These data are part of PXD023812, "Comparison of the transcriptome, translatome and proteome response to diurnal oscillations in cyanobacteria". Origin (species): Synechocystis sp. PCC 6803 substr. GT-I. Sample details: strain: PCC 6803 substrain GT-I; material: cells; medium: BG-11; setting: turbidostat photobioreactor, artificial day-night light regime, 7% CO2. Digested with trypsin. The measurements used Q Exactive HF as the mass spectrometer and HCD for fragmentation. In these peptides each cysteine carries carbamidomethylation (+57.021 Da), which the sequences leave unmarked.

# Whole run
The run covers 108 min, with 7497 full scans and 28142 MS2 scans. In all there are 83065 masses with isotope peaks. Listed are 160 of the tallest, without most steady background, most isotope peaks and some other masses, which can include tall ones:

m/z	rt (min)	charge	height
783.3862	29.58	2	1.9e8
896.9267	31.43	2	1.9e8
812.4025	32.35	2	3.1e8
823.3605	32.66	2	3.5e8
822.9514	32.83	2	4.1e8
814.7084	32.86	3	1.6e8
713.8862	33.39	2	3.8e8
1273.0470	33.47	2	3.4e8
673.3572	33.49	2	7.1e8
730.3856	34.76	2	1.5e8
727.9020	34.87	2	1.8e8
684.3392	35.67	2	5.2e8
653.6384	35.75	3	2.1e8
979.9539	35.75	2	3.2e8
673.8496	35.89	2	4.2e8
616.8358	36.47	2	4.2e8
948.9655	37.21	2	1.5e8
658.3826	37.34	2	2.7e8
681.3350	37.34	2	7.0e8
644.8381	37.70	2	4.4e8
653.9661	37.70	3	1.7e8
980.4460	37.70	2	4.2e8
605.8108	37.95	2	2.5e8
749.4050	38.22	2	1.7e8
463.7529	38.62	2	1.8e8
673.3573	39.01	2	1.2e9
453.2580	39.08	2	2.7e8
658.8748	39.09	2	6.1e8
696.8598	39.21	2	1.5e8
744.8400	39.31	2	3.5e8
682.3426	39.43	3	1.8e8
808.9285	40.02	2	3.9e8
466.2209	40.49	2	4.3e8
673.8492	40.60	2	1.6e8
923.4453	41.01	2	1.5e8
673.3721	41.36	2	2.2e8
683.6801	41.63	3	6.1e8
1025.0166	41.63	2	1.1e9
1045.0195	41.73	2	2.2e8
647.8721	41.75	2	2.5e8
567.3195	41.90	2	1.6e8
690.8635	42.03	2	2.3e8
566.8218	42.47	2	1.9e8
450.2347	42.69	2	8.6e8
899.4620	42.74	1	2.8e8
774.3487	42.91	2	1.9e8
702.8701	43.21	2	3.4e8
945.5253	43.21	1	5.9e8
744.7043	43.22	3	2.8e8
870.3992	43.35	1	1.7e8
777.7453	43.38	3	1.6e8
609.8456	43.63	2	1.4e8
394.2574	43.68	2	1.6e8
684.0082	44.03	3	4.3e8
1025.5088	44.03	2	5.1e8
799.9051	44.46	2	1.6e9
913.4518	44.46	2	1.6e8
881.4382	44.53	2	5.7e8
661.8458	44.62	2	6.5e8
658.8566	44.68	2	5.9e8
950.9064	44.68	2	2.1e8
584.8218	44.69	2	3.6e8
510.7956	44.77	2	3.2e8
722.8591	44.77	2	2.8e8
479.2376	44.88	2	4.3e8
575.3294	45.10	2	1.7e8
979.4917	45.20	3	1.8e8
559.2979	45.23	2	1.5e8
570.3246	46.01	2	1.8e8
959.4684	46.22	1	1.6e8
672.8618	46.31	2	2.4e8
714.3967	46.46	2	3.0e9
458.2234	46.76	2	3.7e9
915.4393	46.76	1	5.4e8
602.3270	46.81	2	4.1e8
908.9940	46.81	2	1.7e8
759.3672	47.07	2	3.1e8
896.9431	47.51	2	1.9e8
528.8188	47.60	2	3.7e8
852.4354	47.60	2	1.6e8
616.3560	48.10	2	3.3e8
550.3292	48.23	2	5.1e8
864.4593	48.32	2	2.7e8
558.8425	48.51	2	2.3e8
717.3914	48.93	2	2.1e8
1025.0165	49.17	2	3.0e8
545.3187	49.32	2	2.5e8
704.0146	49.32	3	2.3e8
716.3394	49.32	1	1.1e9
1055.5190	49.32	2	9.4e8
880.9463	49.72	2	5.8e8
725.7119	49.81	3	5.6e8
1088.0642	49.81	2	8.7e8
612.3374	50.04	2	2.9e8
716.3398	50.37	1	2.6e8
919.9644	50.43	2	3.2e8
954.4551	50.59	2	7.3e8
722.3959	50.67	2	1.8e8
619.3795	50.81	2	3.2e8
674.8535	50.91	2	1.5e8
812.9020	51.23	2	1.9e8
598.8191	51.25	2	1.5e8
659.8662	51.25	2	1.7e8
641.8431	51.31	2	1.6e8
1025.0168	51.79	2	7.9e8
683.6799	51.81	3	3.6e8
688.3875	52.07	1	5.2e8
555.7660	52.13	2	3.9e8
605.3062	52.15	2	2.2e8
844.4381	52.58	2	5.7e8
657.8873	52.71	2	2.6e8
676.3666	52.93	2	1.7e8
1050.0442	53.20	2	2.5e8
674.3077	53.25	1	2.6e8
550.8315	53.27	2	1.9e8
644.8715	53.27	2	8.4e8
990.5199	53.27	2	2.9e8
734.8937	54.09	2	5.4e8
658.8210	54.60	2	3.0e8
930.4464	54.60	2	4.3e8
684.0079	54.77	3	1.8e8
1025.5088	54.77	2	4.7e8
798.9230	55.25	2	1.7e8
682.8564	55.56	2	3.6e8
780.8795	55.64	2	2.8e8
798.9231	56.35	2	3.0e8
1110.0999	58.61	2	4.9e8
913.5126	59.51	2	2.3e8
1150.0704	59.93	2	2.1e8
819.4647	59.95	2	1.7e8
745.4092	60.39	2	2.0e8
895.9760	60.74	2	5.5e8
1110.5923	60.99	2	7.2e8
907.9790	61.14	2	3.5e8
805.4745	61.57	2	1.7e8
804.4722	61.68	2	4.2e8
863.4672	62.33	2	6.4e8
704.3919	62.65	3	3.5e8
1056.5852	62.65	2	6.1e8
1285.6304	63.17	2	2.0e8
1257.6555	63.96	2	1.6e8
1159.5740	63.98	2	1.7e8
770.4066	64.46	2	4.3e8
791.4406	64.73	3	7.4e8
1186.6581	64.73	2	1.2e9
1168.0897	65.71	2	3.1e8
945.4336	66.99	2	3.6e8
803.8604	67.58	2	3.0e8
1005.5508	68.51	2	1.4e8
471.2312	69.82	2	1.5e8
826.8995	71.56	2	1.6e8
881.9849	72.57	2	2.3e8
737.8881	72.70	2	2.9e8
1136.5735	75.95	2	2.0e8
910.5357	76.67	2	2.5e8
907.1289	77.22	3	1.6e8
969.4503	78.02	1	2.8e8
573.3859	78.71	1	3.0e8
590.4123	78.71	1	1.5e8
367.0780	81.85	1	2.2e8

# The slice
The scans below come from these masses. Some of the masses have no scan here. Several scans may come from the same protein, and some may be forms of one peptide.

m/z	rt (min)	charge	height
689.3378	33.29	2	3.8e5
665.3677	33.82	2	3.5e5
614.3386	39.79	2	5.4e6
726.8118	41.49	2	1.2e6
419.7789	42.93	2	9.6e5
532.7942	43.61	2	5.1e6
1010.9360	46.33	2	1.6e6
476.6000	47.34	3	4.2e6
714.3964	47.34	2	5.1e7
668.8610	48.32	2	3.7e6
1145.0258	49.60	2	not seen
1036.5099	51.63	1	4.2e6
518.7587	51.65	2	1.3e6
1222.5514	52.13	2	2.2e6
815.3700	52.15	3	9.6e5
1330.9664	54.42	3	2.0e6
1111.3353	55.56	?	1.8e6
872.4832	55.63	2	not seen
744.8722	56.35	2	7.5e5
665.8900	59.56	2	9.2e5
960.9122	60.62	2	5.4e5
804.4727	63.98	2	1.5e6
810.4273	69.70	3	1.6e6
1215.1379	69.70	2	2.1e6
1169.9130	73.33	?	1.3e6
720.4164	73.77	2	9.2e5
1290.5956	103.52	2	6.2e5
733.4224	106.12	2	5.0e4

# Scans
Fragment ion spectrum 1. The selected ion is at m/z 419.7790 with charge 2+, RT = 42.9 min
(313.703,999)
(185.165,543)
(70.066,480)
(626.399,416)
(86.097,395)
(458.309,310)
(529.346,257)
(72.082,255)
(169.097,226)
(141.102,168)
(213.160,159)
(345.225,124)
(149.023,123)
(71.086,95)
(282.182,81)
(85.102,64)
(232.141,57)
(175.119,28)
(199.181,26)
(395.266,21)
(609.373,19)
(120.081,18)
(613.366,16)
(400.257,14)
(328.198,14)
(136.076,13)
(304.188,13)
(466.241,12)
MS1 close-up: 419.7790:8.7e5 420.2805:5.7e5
Labelled peaks:
ion	m/z
P immonium	70.07
V immonium	72.08
L/I immonium	86.10
internal PA-CO	141.10
internal PA	169.10
y1	175.12
a2	185.17
b2	213.16
y2	232.14
internal LPA	282.18
y6 2+	313.70
y3-NH3	328.20
y3	345.23
internal LPAL	395.27
y4	458.31
y5	529.35
y6-NH3	609.37
y6	626.40
Putative peptide: VLPALLGR (99%)

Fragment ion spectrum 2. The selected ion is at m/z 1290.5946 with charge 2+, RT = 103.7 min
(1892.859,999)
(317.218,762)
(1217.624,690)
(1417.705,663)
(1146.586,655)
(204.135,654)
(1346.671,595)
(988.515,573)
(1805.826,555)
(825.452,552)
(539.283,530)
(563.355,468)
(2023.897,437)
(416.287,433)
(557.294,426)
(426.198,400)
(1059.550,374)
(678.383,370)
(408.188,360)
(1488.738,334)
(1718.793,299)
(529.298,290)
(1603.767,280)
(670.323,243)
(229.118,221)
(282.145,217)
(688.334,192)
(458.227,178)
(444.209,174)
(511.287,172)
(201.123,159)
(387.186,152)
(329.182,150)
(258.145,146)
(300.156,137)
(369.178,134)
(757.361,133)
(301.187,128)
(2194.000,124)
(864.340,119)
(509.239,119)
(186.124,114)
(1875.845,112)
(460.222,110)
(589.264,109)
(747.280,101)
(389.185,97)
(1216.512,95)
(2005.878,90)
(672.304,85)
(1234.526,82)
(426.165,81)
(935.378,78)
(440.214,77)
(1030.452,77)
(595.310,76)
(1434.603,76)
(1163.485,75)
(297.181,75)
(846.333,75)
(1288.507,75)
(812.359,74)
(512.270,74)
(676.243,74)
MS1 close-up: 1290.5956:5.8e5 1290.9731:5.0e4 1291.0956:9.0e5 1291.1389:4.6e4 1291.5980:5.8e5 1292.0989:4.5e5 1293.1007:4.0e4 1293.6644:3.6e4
Labelled peaks:
ion	m/z
y2-H2O	186.12
a2	201.12
y2	204.14
b2	229.12
internal VAS	258.15
b3-H2O	282.15
b3	300.16
y3	317.22
internal ASGL	329.18
b4-H2O	369.18
b4	387.19
internal SGLM	389.19
y4	416.29
internal YFD	426.17
b5-H2O	426.20
b5	444.21
internal FDFV	509.24
a6	529.30
b6-H2O	539.28
b6	557.29
y5	563.36
b7-H2O	670.32
y6	678.38
b7	688.33
b8-H2O	757.36
y7	825.45
y8	988.52
y9	1059.55
y10	1146.59
b12	1163.49
b13-H2O	1216.51
y11	1217.62
b13	1234.53
y12	1346.67
y13	1417.71
b15	1434.60
y14	1488.74
y15	1603.77
y16	1718.79
y17	1805.83
y18-NH3	1875.85
y18	1892.86
y19-H2O	2005.88
y19	2023.90
y21	2194.00
Putative peptide: EVASGLMSSDDAAEASAYFDFVIGK (99%)

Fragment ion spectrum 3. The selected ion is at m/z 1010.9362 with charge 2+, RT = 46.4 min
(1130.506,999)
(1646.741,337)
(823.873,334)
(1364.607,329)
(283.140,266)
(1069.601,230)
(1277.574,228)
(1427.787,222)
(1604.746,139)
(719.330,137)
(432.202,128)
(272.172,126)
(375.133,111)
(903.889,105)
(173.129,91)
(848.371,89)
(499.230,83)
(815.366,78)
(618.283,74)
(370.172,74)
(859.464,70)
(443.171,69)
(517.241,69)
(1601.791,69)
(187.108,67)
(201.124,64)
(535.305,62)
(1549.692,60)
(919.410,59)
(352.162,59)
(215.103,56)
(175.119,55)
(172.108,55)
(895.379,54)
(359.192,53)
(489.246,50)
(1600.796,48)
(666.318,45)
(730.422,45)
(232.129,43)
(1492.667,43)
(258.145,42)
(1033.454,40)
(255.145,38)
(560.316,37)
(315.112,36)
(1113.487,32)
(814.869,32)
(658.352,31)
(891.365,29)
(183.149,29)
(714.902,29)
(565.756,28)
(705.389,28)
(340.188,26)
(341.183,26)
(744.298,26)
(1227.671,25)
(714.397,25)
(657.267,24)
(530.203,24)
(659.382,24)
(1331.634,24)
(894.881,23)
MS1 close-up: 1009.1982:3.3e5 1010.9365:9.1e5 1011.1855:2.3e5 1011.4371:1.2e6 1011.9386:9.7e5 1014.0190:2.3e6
Labelled peaks:
ion	m/z
y1	175.12
a2	187.11
b2	215.10
y2-NH3	255.15
y2	272.17
internal PGQ	283.14
internal CPG	315.11
internal PGQS	370.17
b3	375.13
y3	432.20
internal CPGQ	443.17
internal PGQSF	517.24
y9 2+	565.76
y4	618.28
b6	657.27
y5	719.33
b7	744.30
y14-H2O 2+	814.87
y14-NH3 2+	815.37
y14 2+	823.87
y6	848.37
b8	891.37
y15-H2O 2+	894.88
y15-NH3 2+	895.38
y15 2+	903.89
y7	919.41
y8	1033.45
y9-NH3	1113.49
y9	1130.51
y10	1277.57
y11	1364.61
y12	1492.67
y13	1549.69
y14	1646.74
Putative peptide: DVCPGQSFPNAETWCPR (99%)

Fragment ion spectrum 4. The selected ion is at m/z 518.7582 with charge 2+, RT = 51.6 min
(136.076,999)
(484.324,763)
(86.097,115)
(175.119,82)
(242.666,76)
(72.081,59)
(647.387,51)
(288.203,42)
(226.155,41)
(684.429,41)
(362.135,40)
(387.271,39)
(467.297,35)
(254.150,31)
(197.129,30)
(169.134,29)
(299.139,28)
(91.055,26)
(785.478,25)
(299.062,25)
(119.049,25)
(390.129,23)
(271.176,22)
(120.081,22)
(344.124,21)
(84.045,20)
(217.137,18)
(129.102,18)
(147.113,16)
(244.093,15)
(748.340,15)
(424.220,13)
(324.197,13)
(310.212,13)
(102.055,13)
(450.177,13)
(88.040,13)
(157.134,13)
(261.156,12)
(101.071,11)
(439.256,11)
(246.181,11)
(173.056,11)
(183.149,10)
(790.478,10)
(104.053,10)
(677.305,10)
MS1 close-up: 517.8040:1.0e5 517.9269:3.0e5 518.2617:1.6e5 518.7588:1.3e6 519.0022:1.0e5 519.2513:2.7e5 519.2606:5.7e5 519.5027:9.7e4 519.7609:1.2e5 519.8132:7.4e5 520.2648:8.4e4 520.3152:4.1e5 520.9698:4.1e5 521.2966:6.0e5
Labelled peaks:
ion	m/z
V immonium	72.08
a1	84.05
L/I immonium	86.10
D immonium	88.04
Q immonium	101.07
Y immonium	136.08
internal PV-CO	169.13
y1	175.12
internal PV	197.13
y4 2+	242.67
y2-NH3	271.18
y2	288.20
internal PVL	310.21
y5 2+	324.20
a3	362.14
y3	387.27
b3	390.13
y4-NH3	467.30
y4	484.32
y5	647.39
Putative peptide: [Gln->pyro-Glu]-QDYYPVLR (99%)

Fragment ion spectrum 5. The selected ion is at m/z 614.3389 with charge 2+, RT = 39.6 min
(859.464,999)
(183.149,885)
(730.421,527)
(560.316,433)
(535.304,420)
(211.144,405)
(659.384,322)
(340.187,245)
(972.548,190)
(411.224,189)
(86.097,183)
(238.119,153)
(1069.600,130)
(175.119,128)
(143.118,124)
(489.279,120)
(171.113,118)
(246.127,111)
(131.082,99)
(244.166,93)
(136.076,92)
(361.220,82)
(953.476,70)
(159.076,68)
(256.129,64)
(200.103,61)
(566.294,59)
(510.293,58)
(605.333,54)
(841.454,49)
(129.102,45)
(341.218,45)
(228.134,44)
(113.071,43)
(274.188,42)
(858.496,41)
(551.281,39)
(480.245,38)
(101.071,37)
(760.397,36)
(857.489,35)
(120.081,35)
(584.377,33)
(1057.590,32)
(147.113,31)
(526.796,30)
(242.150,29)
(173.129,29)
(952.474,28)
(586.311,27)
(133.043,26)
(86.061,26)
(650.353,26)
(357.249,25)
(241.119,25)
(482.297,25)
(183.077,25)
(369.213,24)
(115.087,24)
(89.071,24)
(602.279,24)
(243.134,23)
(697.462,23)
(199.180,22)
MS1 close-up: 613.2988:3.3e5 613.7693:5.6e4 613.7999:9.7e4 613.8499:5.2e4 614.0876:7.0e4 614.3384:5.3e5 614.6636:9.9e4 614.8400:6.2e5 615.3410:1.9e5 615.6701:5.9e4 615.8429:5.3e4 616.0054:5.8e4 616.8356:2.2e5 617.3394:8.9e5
Labelled peaks:
ion	m/z
L/I immonium	86.10
Q immonium	101.07
a2	131.08
internal AV-CO	143.12
b2	159.08
internal AV	171.11
y1	175.12
internal PI-CO	183.15
internal AQ	200.10
internal PI	211.14
a3	228.13
b3-H2O	238.12
internal AVA	242.15
internal IE	243.13
b3	256.13
y2	274.19
internal PIE	340.19
a4	341.22
y3	361.22
b4	369.21
internal PIEA	411.22
b5-H2O	480.25
y4	489.28
internal PIEAV	510.29
y10-NH3 2+	526.80
y10 2+	535.30
b6-H2O	551.28
y5	560.32
prec-H2O 2+	605.33
b7-H2O	650.35
y6	659.38
y7	730.42
y8-H2O	841.45
y8	859.46
y9	972.55
y10	1069.60
Putative peptide: GTPIEAVAQSVR (99%)

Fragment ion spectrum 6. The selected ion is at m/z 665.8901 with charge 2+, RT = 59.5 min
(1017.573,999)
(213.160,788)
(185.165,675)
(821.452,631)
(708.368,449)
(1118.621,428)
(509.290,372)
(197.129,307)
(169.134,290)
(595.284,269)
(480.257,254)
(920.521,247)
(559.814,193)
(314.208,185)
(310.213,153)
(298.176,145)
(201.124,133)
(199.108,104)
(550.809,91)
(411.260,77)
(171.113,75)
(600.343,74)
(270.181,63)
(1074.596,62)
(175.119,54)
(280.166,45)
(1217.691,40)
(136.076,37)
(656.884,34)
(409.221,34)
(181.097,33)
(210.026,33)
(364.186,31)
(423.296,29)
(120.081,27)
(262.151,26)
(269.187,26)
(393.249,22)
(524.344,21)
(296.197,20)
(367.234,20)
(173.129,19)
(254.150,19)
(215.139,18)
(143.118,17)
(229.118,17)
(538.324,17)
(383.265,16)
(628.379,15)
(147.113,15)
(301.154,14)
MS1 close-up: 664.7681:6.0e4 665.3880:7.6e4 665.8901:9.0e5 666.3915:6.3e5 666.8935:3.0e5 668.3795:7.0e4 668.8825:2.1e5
Labelled peaks:
ion	m/z
F immonium	120.08
internal PV-CO	169.13
internal TP-CO	171.11
internal VT-CO	173.13
y1	175.12
internal TP-H2O	181.10
a2	185.17
internal PV	197.13
internal TP	199.11
internal VT	201.12
b2	213.16
internal LD	229.12
y2	262.15
internal VTP-H2O	280.17
b3-H2O	296.20
internal VTP	298.18
internal PVL	310.21
b3	314.21
a4	383.27
b4-H2O	393.25
y3	409.22
b4	411.26
internal PVLL	423.30
y4	480.26
y9 2+	509.29
internal PVLLD	538.32
y10-H2O 2+	550.81
y10 2+	559.81
y5	595.28
y11-H2O 2+	600.34
prec-H2O 2+	656.88
y6	708.37
y7	821.45
y8	920.52
y9	1017.57
y10	1118.62
y11	1217.69
Putative peptide: IVTPVLLDAFSR (99%)

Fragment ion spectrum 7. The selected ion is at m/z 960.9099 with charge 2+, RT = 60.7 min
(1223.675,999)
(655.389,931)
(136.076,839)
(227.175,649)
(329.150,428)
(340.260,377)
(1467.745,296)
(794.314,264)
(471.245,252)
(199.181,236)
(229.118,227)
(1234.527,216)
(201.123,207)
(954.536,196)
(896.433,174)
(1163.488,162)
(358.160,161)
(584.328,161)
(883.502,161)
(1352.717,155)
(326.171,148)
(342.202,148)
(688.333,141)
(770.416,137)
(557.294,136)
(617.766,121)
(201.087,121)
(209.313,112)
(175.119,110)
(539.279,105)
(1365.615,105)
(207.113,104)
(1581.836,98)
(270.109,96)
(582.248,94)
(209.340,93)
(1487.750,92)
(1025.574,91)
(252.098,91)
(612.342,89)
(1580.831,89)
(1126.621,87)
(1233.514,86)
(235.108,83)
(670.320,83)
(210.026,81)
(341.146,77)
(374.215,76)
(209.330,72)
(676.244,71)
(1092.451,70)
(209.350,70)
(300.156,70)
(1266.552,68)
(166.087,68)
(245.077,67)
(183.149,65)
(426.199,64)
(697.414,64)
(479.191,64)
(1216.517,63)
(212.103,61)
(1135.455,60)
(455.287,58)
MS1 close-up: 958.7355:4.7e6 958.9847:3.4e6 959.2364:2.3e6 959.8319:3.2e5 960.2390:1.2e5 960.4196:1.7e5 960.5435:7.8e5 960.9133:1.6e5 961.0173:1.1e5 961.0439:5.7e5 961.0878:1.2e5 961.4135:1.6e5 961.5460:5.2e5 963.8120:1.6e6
Relative to scan 2, this peptide measures about 659.37 Da lighter. The peaks in common include scan 2's b2, b3, b6, b7, b12 and b13. Moved by the same mass: that scan's y7 to 166.09 (y1 here), y8 to 329.15 (y2 here).
Labelled peaks:
ion	m/z
Y immonium	136.08
y1	166.09
a2	201.12
b2	229.12
b3	300.16
y2	329.15
b5-H2O	426.20
b6-H2O	539.28
b6	557.29
b7-H2O	670.32
b7	688.33
b11	1092.45
b12	1163.49
b13-H2O	1216.52
b13	1234.53
Putative peptide: EVASGLMSSDDAAEASAYF (99%)

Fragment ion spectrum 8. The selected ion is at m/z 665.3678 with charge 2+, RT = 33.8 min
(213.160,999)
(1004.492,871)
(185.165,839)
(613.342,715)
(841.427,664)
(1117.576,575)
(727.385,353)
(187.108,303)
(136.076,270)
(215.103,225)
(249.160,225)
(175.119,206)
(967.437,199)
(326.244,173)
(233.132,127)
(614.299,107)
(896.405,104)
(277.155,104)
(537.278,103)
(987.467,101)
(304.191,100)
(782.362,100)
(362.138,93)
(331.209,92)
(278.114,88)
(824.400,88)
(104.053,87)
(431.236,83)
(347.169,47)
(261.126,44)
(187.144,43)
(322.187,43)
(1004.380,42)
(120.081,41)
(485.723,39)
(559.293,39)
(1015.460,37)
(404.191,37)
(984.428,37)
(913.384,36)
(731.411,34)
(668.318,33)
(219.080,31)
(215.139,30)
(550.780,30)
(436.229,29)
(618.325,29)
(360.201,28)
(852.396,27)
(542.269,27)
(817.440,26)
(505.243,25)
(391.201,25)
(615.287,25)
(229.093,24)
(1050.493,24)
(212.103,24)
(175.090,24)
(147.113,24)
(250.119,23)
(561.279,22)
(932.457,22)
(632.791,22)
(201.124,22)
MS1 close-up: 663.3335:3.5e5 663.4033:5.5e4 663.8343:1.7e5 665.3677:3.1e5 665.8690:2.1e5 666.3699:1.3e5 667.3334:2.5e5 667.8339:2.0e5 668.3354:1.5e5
Labelled peaks:
ion	m/z
Y immonium	136.08
y1	175.12
a2	185.17
internal NP	212.10
b2	213.16
internal NN	229.09
internal IY-CO	249.16
internal YN-CO	250.12
internal IY	277.16
internal YN	278.11
b3	326.24
y3	331.21
internal IYN	391.20
internal IYNN	505.24
y10-NH3 2+	550.78
y10 2+	559.29
y6	613.34
y7	727.39
y8-NH3	824.40
y8	841.43
y9-NH3	987.47
y9	1004.49
y10	1117.58
Putative peptide: LVIYNNPNAGVR (99%)

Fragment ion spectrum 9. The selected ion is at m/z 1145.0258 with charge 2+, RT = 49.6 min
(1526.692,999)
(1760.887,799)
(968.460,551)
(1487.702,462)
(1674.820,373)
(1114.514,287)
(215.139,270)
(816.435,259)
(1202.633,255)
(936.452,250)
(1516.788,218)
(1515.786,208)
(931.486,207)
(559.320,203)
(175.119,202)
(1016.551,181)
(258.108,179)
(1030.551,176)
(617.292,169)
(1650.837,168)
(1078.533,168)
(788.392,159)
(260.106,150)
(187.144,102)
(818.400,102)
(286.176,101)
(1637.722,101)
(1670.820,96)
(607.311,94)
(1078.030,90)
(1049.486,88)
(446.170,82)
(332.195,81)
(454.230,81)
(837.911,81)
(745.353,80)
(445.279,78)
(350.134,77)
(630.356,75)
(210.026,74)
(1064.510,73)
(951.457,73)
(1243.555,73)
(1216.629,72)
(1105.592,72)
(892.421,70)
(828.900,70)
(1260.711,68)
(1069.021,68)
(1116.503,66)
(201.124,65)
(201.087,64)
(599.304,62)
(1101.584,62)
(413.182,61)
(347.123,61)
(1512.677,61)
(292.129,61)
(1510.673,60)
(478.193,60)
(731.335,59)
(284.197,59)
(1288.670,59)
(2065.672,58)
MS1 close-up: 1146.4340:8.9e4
Labelled peaks:
ion	m/z
a2	187.14
b2	215.14
internal AEG	258.11
b3	286.18
internal EGY	350.13
internal PWE	413.18
y4	445.28
b5-H2O	454.23
internal EGYQ	478.19
y5	559.32
b6-H2O	617.29
b7-H2O	745.35
y7	788.39
y8	951.46
y9	1114.51
y10	1243.56
y12	1526.69
y13-NH3	1637.72
Putative peptide: TLAEGYQPWEYYNN[Deamidated]NANLK (70%); else TLAEGYQPWEYYN[Deamidated]NNANLK (25%)
Too few site-determining ions to place the modification firmly.

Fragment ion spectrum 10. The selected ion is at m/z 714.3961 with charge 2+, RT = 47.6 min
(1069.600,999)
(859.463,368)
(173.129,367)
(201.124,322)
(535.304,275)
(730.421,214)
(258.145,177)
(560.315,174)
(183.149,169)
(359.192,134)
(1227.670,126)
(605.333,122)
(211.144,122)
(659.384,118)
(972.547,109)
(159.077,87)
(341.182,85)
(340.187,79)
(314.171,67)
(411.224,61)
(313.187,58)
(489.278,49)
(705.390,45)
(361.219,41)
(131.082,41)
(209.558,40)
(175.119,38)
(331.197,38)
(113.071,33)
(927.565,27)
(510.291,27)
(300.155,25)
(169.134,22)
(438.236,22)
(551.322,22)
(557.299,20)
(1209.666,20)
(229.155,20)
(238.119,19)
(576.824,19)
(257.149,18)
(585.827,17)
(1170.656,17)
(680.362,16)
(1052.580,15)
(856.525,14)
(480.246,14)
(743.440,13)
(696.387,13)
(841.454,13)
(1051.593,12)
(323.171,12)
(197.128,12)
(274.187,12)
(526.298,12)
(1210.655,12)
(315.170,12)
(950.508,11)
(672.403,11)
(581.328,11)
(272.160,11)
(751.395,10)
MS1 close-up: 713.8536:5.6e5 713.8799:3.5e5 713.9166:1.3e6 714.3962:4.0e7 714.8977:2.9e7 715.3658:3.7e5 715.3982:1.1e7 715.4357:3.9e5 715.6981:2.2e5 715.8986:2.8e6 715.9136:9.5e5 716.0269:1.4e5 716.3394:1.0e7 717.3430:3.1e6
Relative to scan 5, this peptide measures about 200.11 Da heavier. Shared peaks include that scan's y4, y5, y6, y7, y8, y9, y10 and y10 2+. Moved by the same mass: that scan's b2 to 359.19 (b4 here).
Labelled peaks:
ion	m/z
internal GT-CO	131.08
internal GT	159.08
a2	173.13
y1	175.12
internal PI-CO	183.15
b2	201.12
internal PI	211.14
b3	258.15
internal LGT	272.16
y2	274.19
internal EAV	300.16
internal IEA	314.17
a4	331.20
internal PIE	340.19
b4-H2O	341.18
b4	359.19
y3	361.22
internal PIEA	411.22
b5-H2O	438.24
y4	489.28
internal PIEAV	510.29
y10-H2O 2+	526.30
y10 2+	535.30
b6-H2O	551.32
y5	560.32
y11-H2O 2+	576.82
internal PIEAVA	581.33
y11 2+	585.83
y12-H2O 2+	605.33
y6	659.38
b7-H2O	680.36
prec-H2O 2+	705.39
y7	730.42
b8-H2O	751.40
y8-H2O	841.45
y8	859.46
y9	972.55
y10-H2O	1051.59
y10-NH3	1052.58
y10	1069.60
y11	1170.66
y12-H2O	1209.67
y12	1227.67
Putative peptide: SLGTPIEAVAQSVR (99%)

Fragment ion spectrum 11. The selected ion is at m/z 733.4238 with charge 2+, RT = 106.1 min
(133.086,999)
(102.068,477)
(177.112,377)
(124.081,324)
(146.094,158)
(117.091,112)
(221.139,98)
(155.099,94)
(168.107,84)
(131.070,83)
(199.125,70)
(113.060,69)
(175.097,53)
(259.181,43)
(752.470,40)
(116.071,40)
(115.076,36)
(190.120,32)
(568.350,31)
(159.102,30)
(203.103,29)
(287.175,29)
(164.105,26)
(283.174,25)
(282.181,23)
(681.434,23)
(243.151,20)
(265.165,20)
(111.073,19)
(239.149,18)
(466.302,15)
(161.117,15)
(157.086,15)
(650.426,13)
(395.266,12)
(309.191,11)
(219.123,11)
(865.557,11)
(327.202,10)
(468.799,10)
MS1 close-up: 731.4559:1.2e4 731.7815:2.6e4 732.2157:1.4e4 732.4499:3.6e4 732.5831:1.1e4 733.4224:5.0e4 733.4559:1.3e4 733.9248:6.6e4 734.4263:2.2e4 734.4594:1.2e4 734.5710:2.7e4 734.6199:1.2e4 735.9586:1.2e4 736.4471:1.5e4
Labelled peaks:
ion	m/z
y1	116.07
y2	203.10
a2	259.18
b2	287.18
b5	568.35
b6	681.43
b7	752.47
b8	865.56
Putative peptide: [Delta:H(2)C(2)]-LFPLAIALAAQQSP (35%); else something else (65%)

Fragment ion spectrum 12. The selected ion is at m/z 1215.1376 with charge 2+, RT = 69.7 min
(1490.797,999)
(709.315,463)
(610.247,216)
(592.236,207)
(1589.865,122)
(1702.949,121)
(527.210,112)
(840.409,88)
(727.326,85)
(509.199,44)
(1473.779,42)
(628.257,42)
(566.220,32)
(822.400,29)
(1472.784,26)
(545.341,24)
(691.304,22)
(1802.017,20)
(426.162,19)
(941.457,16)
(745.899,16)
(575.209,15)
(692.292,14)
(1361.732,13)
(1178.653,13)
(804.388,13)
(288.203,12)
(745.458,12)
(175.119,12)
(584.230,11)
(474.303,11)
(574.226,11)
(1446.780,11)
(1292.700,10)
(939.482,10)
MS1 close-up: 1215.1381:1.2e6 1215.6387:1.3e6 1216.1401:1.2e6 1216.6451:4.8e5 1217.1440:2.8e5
Labelled peaks:
ion	m/z
y1	175.12
y2	288.20
b4	426.16
y4	474.30
b5-H2O	509.20
b5	527.21
y5	545.34
b6-H2O	610.25
b6	628.26
b7-H2O	709.32
b7	727.33
y7	745.46
y14 2+	745.90
b8-H2O	822.40
b8	840.41
b9	939.48
y11	1178.65
y12	1292.70
y14-H2O	1472.78
y14-NH3	1473.78
y14	1490.80
y15	1589.87
y16	1702.95
y17	1802.02
Putative peptide: [Gln->pyro-Glu]-QAENTTVLVPTNTNFATVASVLR (99%)

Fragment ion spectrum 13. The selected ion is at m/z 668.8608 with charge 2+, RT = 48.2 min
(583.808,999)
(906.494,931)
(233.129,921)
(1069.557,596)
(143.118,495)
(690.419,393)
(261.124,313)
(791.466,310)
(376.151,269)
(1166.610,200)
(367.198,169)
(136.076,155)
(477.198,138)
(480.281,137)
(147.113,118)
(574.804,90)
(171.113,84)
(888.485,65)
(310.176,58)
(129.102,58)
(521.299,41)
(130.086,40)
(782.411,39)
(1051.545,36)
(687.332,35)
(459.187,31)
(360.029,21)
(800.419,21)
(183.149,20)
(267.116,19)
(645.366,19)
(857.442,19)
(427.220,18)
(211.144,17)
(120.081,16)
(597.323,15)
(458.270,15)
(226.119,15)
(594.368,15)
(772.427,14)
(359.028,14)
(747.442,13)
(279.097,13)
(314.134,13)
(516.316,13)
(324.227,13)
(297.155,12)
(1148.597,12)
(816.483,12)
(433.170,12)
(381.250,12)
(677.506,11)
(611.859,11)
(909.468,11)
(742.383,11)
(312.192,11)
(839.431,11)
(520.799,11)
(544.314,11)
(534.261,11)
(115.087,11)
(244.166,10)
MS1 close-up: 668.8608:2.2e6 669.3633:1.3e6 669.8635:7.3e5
Labelled peaks:
ion	m/z
y1-H2O	129.10
y1-NH3	130.09
Y immonium	136.08
a2	143.12
y1	147.11
b2	171.11
internal IP-CO	183.15
internal IP	211.14
internal PY-CO	233.13
internal PY	261.12
internal YD	279.10
y2	310.18
internal TPI	312.19
internal DTP	314.13
internal PIL	324.23
y3	367.20
internal PYD	376.15
internal PILG	381.25
internal DTPI	427.22
internal PYDT	477.20
y4	480.28
internal PILGY	544.31
y10-H2O 2+	574.80
y10 2+	583.81
internal PYDTPI	687.33
y6	690.42
y7	791.47
b8-H2O	839.43
b8	857.44
y8-H2O	888.49
y8	906.49
y9-H2O	1051.55
y9	1069.56
y10-H2O	1148.60
y10	1166.61
Putative peptide: GIPYDTPILGYK (99%)

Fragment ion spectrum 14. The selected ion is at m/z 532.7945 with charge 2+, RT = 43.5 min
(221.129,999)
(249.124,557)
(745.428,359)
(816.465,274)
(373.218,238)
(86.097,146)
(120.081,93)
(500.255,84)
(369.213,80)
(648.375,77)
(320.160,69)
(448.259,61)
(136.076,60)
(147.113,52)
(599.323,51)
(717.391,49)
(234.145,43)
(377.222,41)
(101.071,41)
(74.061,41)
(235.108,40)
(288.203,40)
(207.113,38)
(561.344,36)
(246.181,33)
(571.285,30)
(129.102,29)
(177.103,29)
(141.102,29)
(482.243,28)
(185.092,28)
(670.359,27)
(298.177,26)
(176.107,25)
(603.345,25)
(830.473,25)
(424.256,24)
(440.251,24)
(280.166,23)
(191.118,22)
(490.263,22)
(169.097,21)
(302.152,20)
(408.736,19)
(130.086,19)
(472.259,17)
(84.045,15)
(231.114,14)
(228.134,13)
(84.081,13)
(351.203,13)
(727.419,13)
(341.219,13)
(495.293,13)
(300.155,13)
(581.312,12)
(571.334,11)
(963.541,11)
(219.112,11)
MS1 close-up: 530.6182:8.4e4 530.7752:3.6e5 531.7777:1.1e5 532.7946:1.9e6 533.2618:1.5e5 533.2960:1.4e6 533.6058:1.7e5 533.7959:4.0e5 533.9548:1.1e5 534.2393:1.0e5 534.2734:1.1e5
Labelled peaks:
ion	m/z
a1	74.06
K-NH3 immonium	84.08
L/I immonium	86.10
F immonium	120.08
y1-H2O	129.10
y1-NH3	130.09
internal AP-CO	141.10
y1	147.11
internal AP	169.10
internal PS	185.09
internal FA-CO	191.12
internal FA	219.11
a2	221.13
b2-H2O	231.11
y2	246.18
b2	249.12
internal PSL-H2O	280.17
internal PSL	298.18
b3-H2O	302.15
b3	320.16
internal APSL	369.21
y7 2+	373.22
y3	377.22
y8 2+	408.74
y4	448.26
internal PSLAM	500.26
y5	561.34
b6-H2O	599.32
y6	648.38
b7-H2O	670.36
y7-H2O	727.42
y7	745.43
y8	816.47
y9	963.54
Putative peptide: TFAPSLAMVK (99%)

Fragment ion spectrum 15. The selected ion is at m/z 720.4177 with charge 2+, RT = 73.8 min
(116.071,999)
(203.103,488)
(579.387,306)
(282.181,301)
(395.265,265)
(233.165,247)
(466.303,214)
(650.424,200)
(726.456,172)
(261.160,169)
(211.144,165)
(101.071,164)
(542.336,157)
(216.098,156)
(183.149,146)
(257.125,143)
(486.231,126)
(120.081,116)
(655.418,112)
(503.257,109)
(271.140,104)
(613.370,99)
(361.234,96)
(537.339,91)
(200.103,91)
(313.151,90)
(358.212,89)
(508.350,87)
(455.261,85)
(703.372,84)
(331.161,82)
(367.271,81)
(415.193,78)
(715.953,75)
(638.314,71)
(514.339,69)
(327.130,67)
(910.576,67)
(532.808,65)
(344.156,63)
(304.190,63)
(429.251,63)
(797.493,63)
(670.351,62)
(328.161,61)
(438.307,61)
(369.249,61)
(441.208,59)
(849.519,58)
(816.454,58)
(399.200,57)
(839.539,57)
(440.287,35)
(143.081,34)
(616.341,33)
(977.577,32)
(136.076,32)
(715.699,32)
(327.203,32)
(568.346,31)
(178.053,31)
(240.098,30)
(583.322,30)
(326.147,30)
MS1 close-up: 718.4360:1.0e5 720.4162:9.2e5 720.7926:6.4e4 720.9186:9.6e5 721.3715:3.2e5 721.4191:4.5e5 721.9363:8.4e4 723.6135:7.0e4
Labelled peaks:
ion	m/z
Q immonium	101.07
y1	116.07
F immonium	120.08
y2	203.10
a2	233.17
b2	261.16
internal AAQ	271.14
internal PLA	282.18
y3-H2O	313.15
internal QQS-H2O	326.15
internal ALAA	327.20
internal AQQ	328.16
y3	331.16
internal QQS	344.16
b3	358.21
internal LAIA	369.25
internal PLAI	395.27
internal AAQQ	399.20
internal AQQS	415.19
internal FPLA	429.25
y4-H2O	441.21
internal PLAIA	466.30
a5	514.34
b5	542.34
internal PLAIAL	579.39
b6	655.42
b7	726.46
b8	839.54
b9	910.58
Putative peptide: LFPLAIALAAQQSP (99%)

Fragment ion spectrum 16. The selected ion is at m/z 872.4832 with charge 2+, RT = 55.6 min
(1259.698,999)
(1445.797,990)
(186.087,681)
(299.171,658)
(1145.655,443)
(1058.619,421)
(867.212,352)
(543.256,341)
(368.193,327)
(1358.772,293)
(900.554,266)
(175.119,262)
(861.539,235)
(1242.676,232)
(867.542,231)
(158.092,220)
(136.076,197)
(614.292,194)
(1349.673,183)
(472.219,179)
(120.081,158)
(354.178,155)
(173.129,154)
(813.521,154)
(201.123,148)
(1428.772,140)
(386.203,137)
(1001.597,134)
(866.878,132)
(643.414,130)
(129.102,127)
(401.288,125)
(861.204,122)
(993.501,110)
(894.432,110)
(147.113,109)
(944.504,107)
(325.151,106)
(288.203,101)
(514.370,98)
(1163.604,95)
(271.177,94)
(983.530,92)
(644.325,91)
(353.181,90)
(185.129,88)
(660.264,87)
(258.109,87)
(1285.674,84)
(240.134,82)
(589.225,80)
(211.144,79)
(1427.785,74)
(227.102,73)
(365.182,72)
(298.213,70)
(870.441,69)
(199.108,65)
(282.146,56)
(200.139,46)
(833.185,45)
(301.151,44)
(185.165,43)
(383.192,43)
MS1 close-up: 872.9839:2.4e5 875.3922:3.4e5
Labelled peaks:
ion	m/z
a2	158.09
internal IS-CO	173.13
y1	175.12
internal AI	185.13
b2	186.09
internal IS	201.12
a3	271.18
b3-NH3	282.15
y2	288.20
b3	299.17
internal SVN	301.15
b4-H2O	368.19
b4	386.20
y3	401.29
y4	514.37
y5	643.41
y7	813.52
y8	900.55
y9	1001.60
y10	1058.62
y11	1145.66
y12-NH3	1242.68
y12	1259.70
y13	1358.77
y14-H2O	1427.79
y14-NH3	1428.77
y14	1445.80
Putative peptide: NAISVNSGTSGLEILLR (99%)

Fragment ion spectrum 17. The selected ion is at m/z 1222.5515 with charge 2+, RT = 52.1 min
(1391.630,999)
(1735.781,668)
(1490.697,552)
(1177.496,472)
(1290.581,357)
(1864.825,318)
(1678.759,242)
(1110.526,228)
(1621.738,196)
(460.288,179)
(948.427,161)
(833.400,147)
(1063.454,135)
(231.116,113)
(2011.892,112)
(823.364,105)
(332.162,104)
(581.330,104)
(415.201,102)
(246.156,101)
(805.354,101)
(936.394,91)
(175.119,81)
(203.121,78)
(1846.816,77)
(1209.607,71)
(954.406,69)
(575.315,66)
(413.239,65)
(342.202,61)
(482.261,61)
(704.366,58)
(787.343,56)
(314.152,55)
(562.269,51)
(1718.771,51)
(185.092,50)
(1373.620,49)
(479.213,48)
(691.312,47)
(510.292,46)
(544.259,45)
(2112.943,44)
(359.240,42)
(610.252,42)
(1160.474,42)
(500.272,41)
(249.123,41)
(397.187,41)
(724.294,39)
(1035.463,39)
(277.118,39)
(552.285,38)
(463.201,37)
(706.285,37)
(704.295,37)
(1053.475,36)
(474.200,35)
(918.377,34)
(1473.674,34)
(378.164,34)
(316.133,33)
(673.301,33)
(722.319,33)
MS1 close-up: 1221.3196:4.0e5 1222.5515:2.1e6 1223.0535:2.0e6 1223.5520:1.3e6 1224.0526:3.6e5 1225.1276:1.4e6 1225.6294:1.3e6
Labelled peaks:
ion	m/z
y1	175.12
a2	203.12
b2	231.12
y2	246.16
internal TF	249.12
internal FE	277.12
b3-H2O	314.15
b3	332.16
y3	359.24
internal TFE	378.16
b4-H2O	415.20
y4	460.29
internal TTFE	479.21
b5-H2O	562.27
y5	575.32
b6-H2O	691.31
b8-H2O	805.35
b8	823.36
y7	833.40
b9-H2O	936.39
y8	948.43
b9	954.41
b10-H2O	1035.46
b10	1053.48
y9	1063.45
y10-NH3	1160.47
y10	1177.50
y11	1290.58
y12-H2O	1373.62
y12	1391.63
y13-NH3	1473.67
y13	1490.70
y14	1621.74
y15	1678.76
y16	1735.78
y17-H2O	1846.82
y17	1864.83
y18	2011.89
y19	2112.94
Putative peptide: VMTTFEGGMVTLNDDEEDTIAR (99%)

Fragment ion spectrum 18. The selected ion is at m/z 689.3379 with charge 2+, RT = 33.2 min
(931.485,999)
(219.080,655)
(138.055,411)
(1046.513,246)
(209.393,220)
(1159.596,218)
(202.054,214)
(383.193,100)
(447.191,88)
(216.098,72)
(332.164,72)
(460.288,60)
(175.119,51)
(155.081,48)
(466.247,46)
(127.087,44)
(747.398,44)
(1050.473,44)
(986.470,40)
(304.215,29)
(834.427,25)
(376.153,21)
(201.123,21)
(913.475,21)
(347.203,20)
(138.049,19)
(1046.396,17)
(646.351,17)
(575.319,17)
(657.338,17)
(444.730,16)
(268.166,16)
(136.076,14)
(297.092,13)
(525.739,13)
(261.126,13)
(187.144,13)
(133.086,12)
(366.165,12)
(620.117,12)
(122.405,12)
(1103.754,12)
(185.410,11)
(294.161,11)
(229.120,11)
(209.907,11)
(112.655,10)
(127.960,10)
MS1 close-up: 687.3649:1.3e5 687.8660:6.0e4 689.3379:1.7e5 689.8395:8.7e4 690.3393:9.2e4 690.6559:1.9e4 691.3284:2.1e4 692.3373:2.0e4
Labelled peaks:
ion	m/z
b2-CH4SO	155.08
y1	175.12
internal ID-CO	201.12
b2	219.08
internal ID	229.12
internal M[Oxidation]I	261.13
b3-CH4SO	268.17
b3	332.16
y3	347.20
internal M[Oxidation]ID	376.15
b4-CH4SO	383.19
b4	447.19
y4	460.29
y9 2+	466.25
y5	575.32
y6	646.35
prec-CH4SO 2+	657.34
y7	747.40
y8	834.43
y9-H2O	913.48
y9	931.49
y10	1046.51
y11	1159.60
Putative peptide: AM[Oxidation]IDPSTADITAR (99%)

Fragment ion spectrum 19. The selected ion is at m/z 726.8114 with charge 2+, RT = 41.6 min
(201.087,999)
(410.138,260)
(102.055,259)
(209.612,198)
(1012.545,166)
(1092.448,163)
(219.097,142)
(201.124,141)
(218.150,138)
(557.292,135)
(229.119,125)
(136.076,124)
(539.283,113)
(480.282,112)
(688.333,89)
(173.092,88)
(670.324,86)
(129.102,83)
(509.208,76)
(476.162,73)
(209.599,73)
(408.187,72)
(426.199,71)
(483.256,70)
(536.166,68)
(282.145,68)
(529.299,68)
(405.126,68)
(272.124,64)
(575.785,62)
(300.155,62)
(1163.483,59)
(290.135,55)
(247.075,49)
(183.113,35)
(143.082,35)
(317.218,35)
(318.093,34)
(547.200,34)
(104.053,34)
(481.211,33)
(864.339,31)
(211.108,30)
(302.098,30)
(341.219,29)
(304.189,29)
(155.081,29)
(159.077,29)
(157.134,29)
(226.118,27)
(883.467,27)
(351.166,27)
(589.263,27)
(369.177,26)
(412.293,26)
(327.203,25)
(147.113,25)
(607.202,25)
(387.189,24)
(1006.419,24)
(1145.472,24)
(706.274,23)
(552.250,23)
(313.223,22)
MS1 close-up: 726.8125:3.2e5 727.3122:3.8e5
Relative to scan 7, the neutral mass is about 468.20 Da lighter. Recurring here: that scan's b2, b3, b6, b7, b11 and b12.
Labelled peaks:
ion	m/z
a1	102.06
M immonium	104.05
internal AA	143.08
internal AS	159.08
y2-H2O	201.09
a2	201.12
b2-H2O	211.11
y2	219.10
b2	229.12
y3-H2O	272.12
b3-H2O	282.15
y3	290.14
b3	300.16
internal DDA	302.10
internal SDD	318.09
b4-H2O	369.18
b4	387.19
internal SSDD	405.13
b5-H2O	426.20
a6	529.30
b6-H2O	539.28
b6	557.29
b7-H2O	670.32
b7	688.33
b11	1092.45
b12-H2O	1145.47
b12	1163.48
Putative peptide: EVASGLMSSDDAAEA (99%)

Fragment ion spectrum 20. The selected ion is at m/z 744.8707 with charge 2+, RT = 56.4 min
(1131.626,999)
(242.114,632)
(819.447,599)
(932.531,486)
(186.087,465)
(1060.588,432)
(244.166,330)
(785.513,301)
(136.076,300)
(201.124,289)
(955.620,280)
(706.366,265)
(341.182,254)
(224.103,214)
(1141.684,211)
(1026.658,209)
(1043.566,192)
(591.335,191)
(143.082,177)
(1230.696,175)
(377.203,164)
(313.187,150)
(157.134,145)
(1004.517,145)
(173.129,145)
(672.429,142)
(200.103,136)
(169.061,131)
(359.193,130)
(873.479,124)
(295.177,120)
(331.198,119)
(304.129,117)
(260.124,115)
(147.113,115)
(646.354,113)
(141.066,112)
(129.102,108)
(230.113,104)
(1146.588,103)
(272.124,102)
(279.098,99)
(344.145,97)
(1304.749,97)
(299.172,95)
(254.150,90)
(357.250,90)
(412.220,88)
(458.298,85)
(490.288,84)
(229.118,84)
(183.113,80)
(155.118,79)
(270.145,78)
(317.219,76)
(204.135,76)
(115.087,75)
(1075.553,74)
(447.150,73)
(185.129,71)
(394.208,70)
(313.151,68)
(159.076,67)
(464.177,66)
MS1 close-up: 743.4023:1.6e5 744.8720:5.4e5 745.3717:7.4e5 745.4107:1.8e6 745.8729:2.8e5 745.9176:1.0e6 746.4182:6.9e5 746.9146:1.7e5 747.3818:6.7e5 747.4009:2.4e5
Compared with scan 2, the neutral mass is about 1091.45 Da lighter. Shared peaks include that scan's y2, y3 and y10. Moved by the same mass: scan 2's b13 to 143.08 (b2 here).
Labelled peaks:
ion	m/z
a2	115.09
y1-H2O	129.10
Y immonium	136.08
b2	143.08
y1	147.11
y2	204.14
b3	272.12
y3	317.22
y10	1146.59
Putative peptide: AAEASAYFDFVIGK (55%); else something else (45%)

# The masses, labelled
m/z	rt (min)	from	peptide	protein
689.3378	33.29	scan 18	AM[Oxidation]IDPSTADITAR	shc
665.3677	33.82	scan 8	LVIYNNPNAGVR	purN
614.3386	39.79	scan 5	GTPIEAVAQSVR	apcA
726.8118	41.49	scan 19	EVASGLMSSDDAAEA	apcA
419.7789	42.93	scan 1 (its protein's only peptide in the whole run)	VLPALLGR	Uncharacterized protein (Q6ZEA8) (rests on one peptide)
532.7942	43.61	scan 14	TFAPSLAMVK	3-amino-5-hydroxybenzoic acid synthase (P73264)
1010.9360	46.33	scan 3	DVCPGQSFPNAETWCPR	3-amino-5-hydroxybenzoic acid synthase (P73264)
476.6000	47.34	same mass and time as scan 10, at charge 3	SLGTPIEAVAQSVR	apcA
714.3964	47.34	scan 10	SLGTPIEAVAQSVR	apcA
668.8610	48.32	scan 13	GIPYDTPILGYK	glgP
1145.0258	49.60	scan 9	TLAEGYQPWEYYNN[Deamidated]NANLK (site uncertain)	glgP
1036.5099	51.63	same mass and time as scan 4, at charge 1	[Gln->pyro-Glu]-QDYYPVLR	Slr2070 protein (P73370)
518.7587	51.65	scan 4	[Gln->pyro-Glu]-QDYYPVLR	Slr2070 protein (P73370)
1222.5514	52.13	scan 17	VMTTFEGGMVTLNDDEEDTIAR	3-amino-5-hydroxybenzoic acid synthase (P73264)
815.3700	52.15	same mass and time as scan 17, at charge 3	VMTTFEGGMVTLNDDEEDTIAR	3-amino-5-hydroxybenzoic acid synthase (P73264)
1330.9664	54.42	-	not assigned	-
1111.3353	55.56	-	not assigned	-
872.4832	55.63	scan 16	NAISVNSGTSGLEILLR	3-amino-5-hydroxybenzoic acid synthase (P73264)
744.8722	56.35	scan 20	AAEASAYFDFVIGK (uncertain)	apcA, if the peptide is right
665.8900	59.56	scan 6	IVTPVLLDAFSR	purN
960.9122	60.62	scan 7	EVASGLMSSDDAAEASAYF	apcA
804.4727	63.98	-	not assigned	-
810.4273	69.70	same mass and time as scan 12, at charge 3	[Gln->pyro-Glu]-QAENTTVLVPTNTNFATVASVLR	3-amino-5-hydroxybenzoic acid synthase (P73264)
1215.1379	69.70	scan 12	[Gln->pyro-Glu]-QAENTTVLVPTNTNFATVASVLR	3-amino-5-hydroxybenzoic acid synthase (P73264)
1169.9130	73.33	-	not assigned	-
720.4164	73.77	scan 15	LFPLAIALAAQQSP	purN
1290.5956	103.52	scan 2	EVASGLMSSDDAAEASAYFDFVIGK	apcA
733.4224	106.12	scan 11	[Delta:H(2)C(2)]-LFPLAIALAAQQSP (only a guess)	purN, if the peptide is right

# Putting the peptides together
- Scans 2, 5, 7, 10 and 19: 5 peptides of Allophycocyanin alpha chain (apcA, Q01951). These scans cover residues 118-131 and 135-159 of its 161 residues. Scan 20 may belong here too.
- Scans 3, 12, 14, 16 and 17: 5 peptides of 3-amino-5-hydroxybenzoic acid synthase (slr1140, P73264). These scans cover residues 54-70, 73-95, 109-118, 193-214 and 334-350 of its 378 residues.
- Scans 6, 8 and 15: 3 peptides of Phosphoribosylglycinamide formyltransferase (purN, Q55172). These scans cover residues 60-71, 119-130 and 204-217 of its 217 residues. Scan 11 may belong here too.
- Scans 9 and 13: 2 peptides of Glycogen phosphorylase (glgP, P73511). These scans cover residues 230-241 and 720-738 of its 849 residues.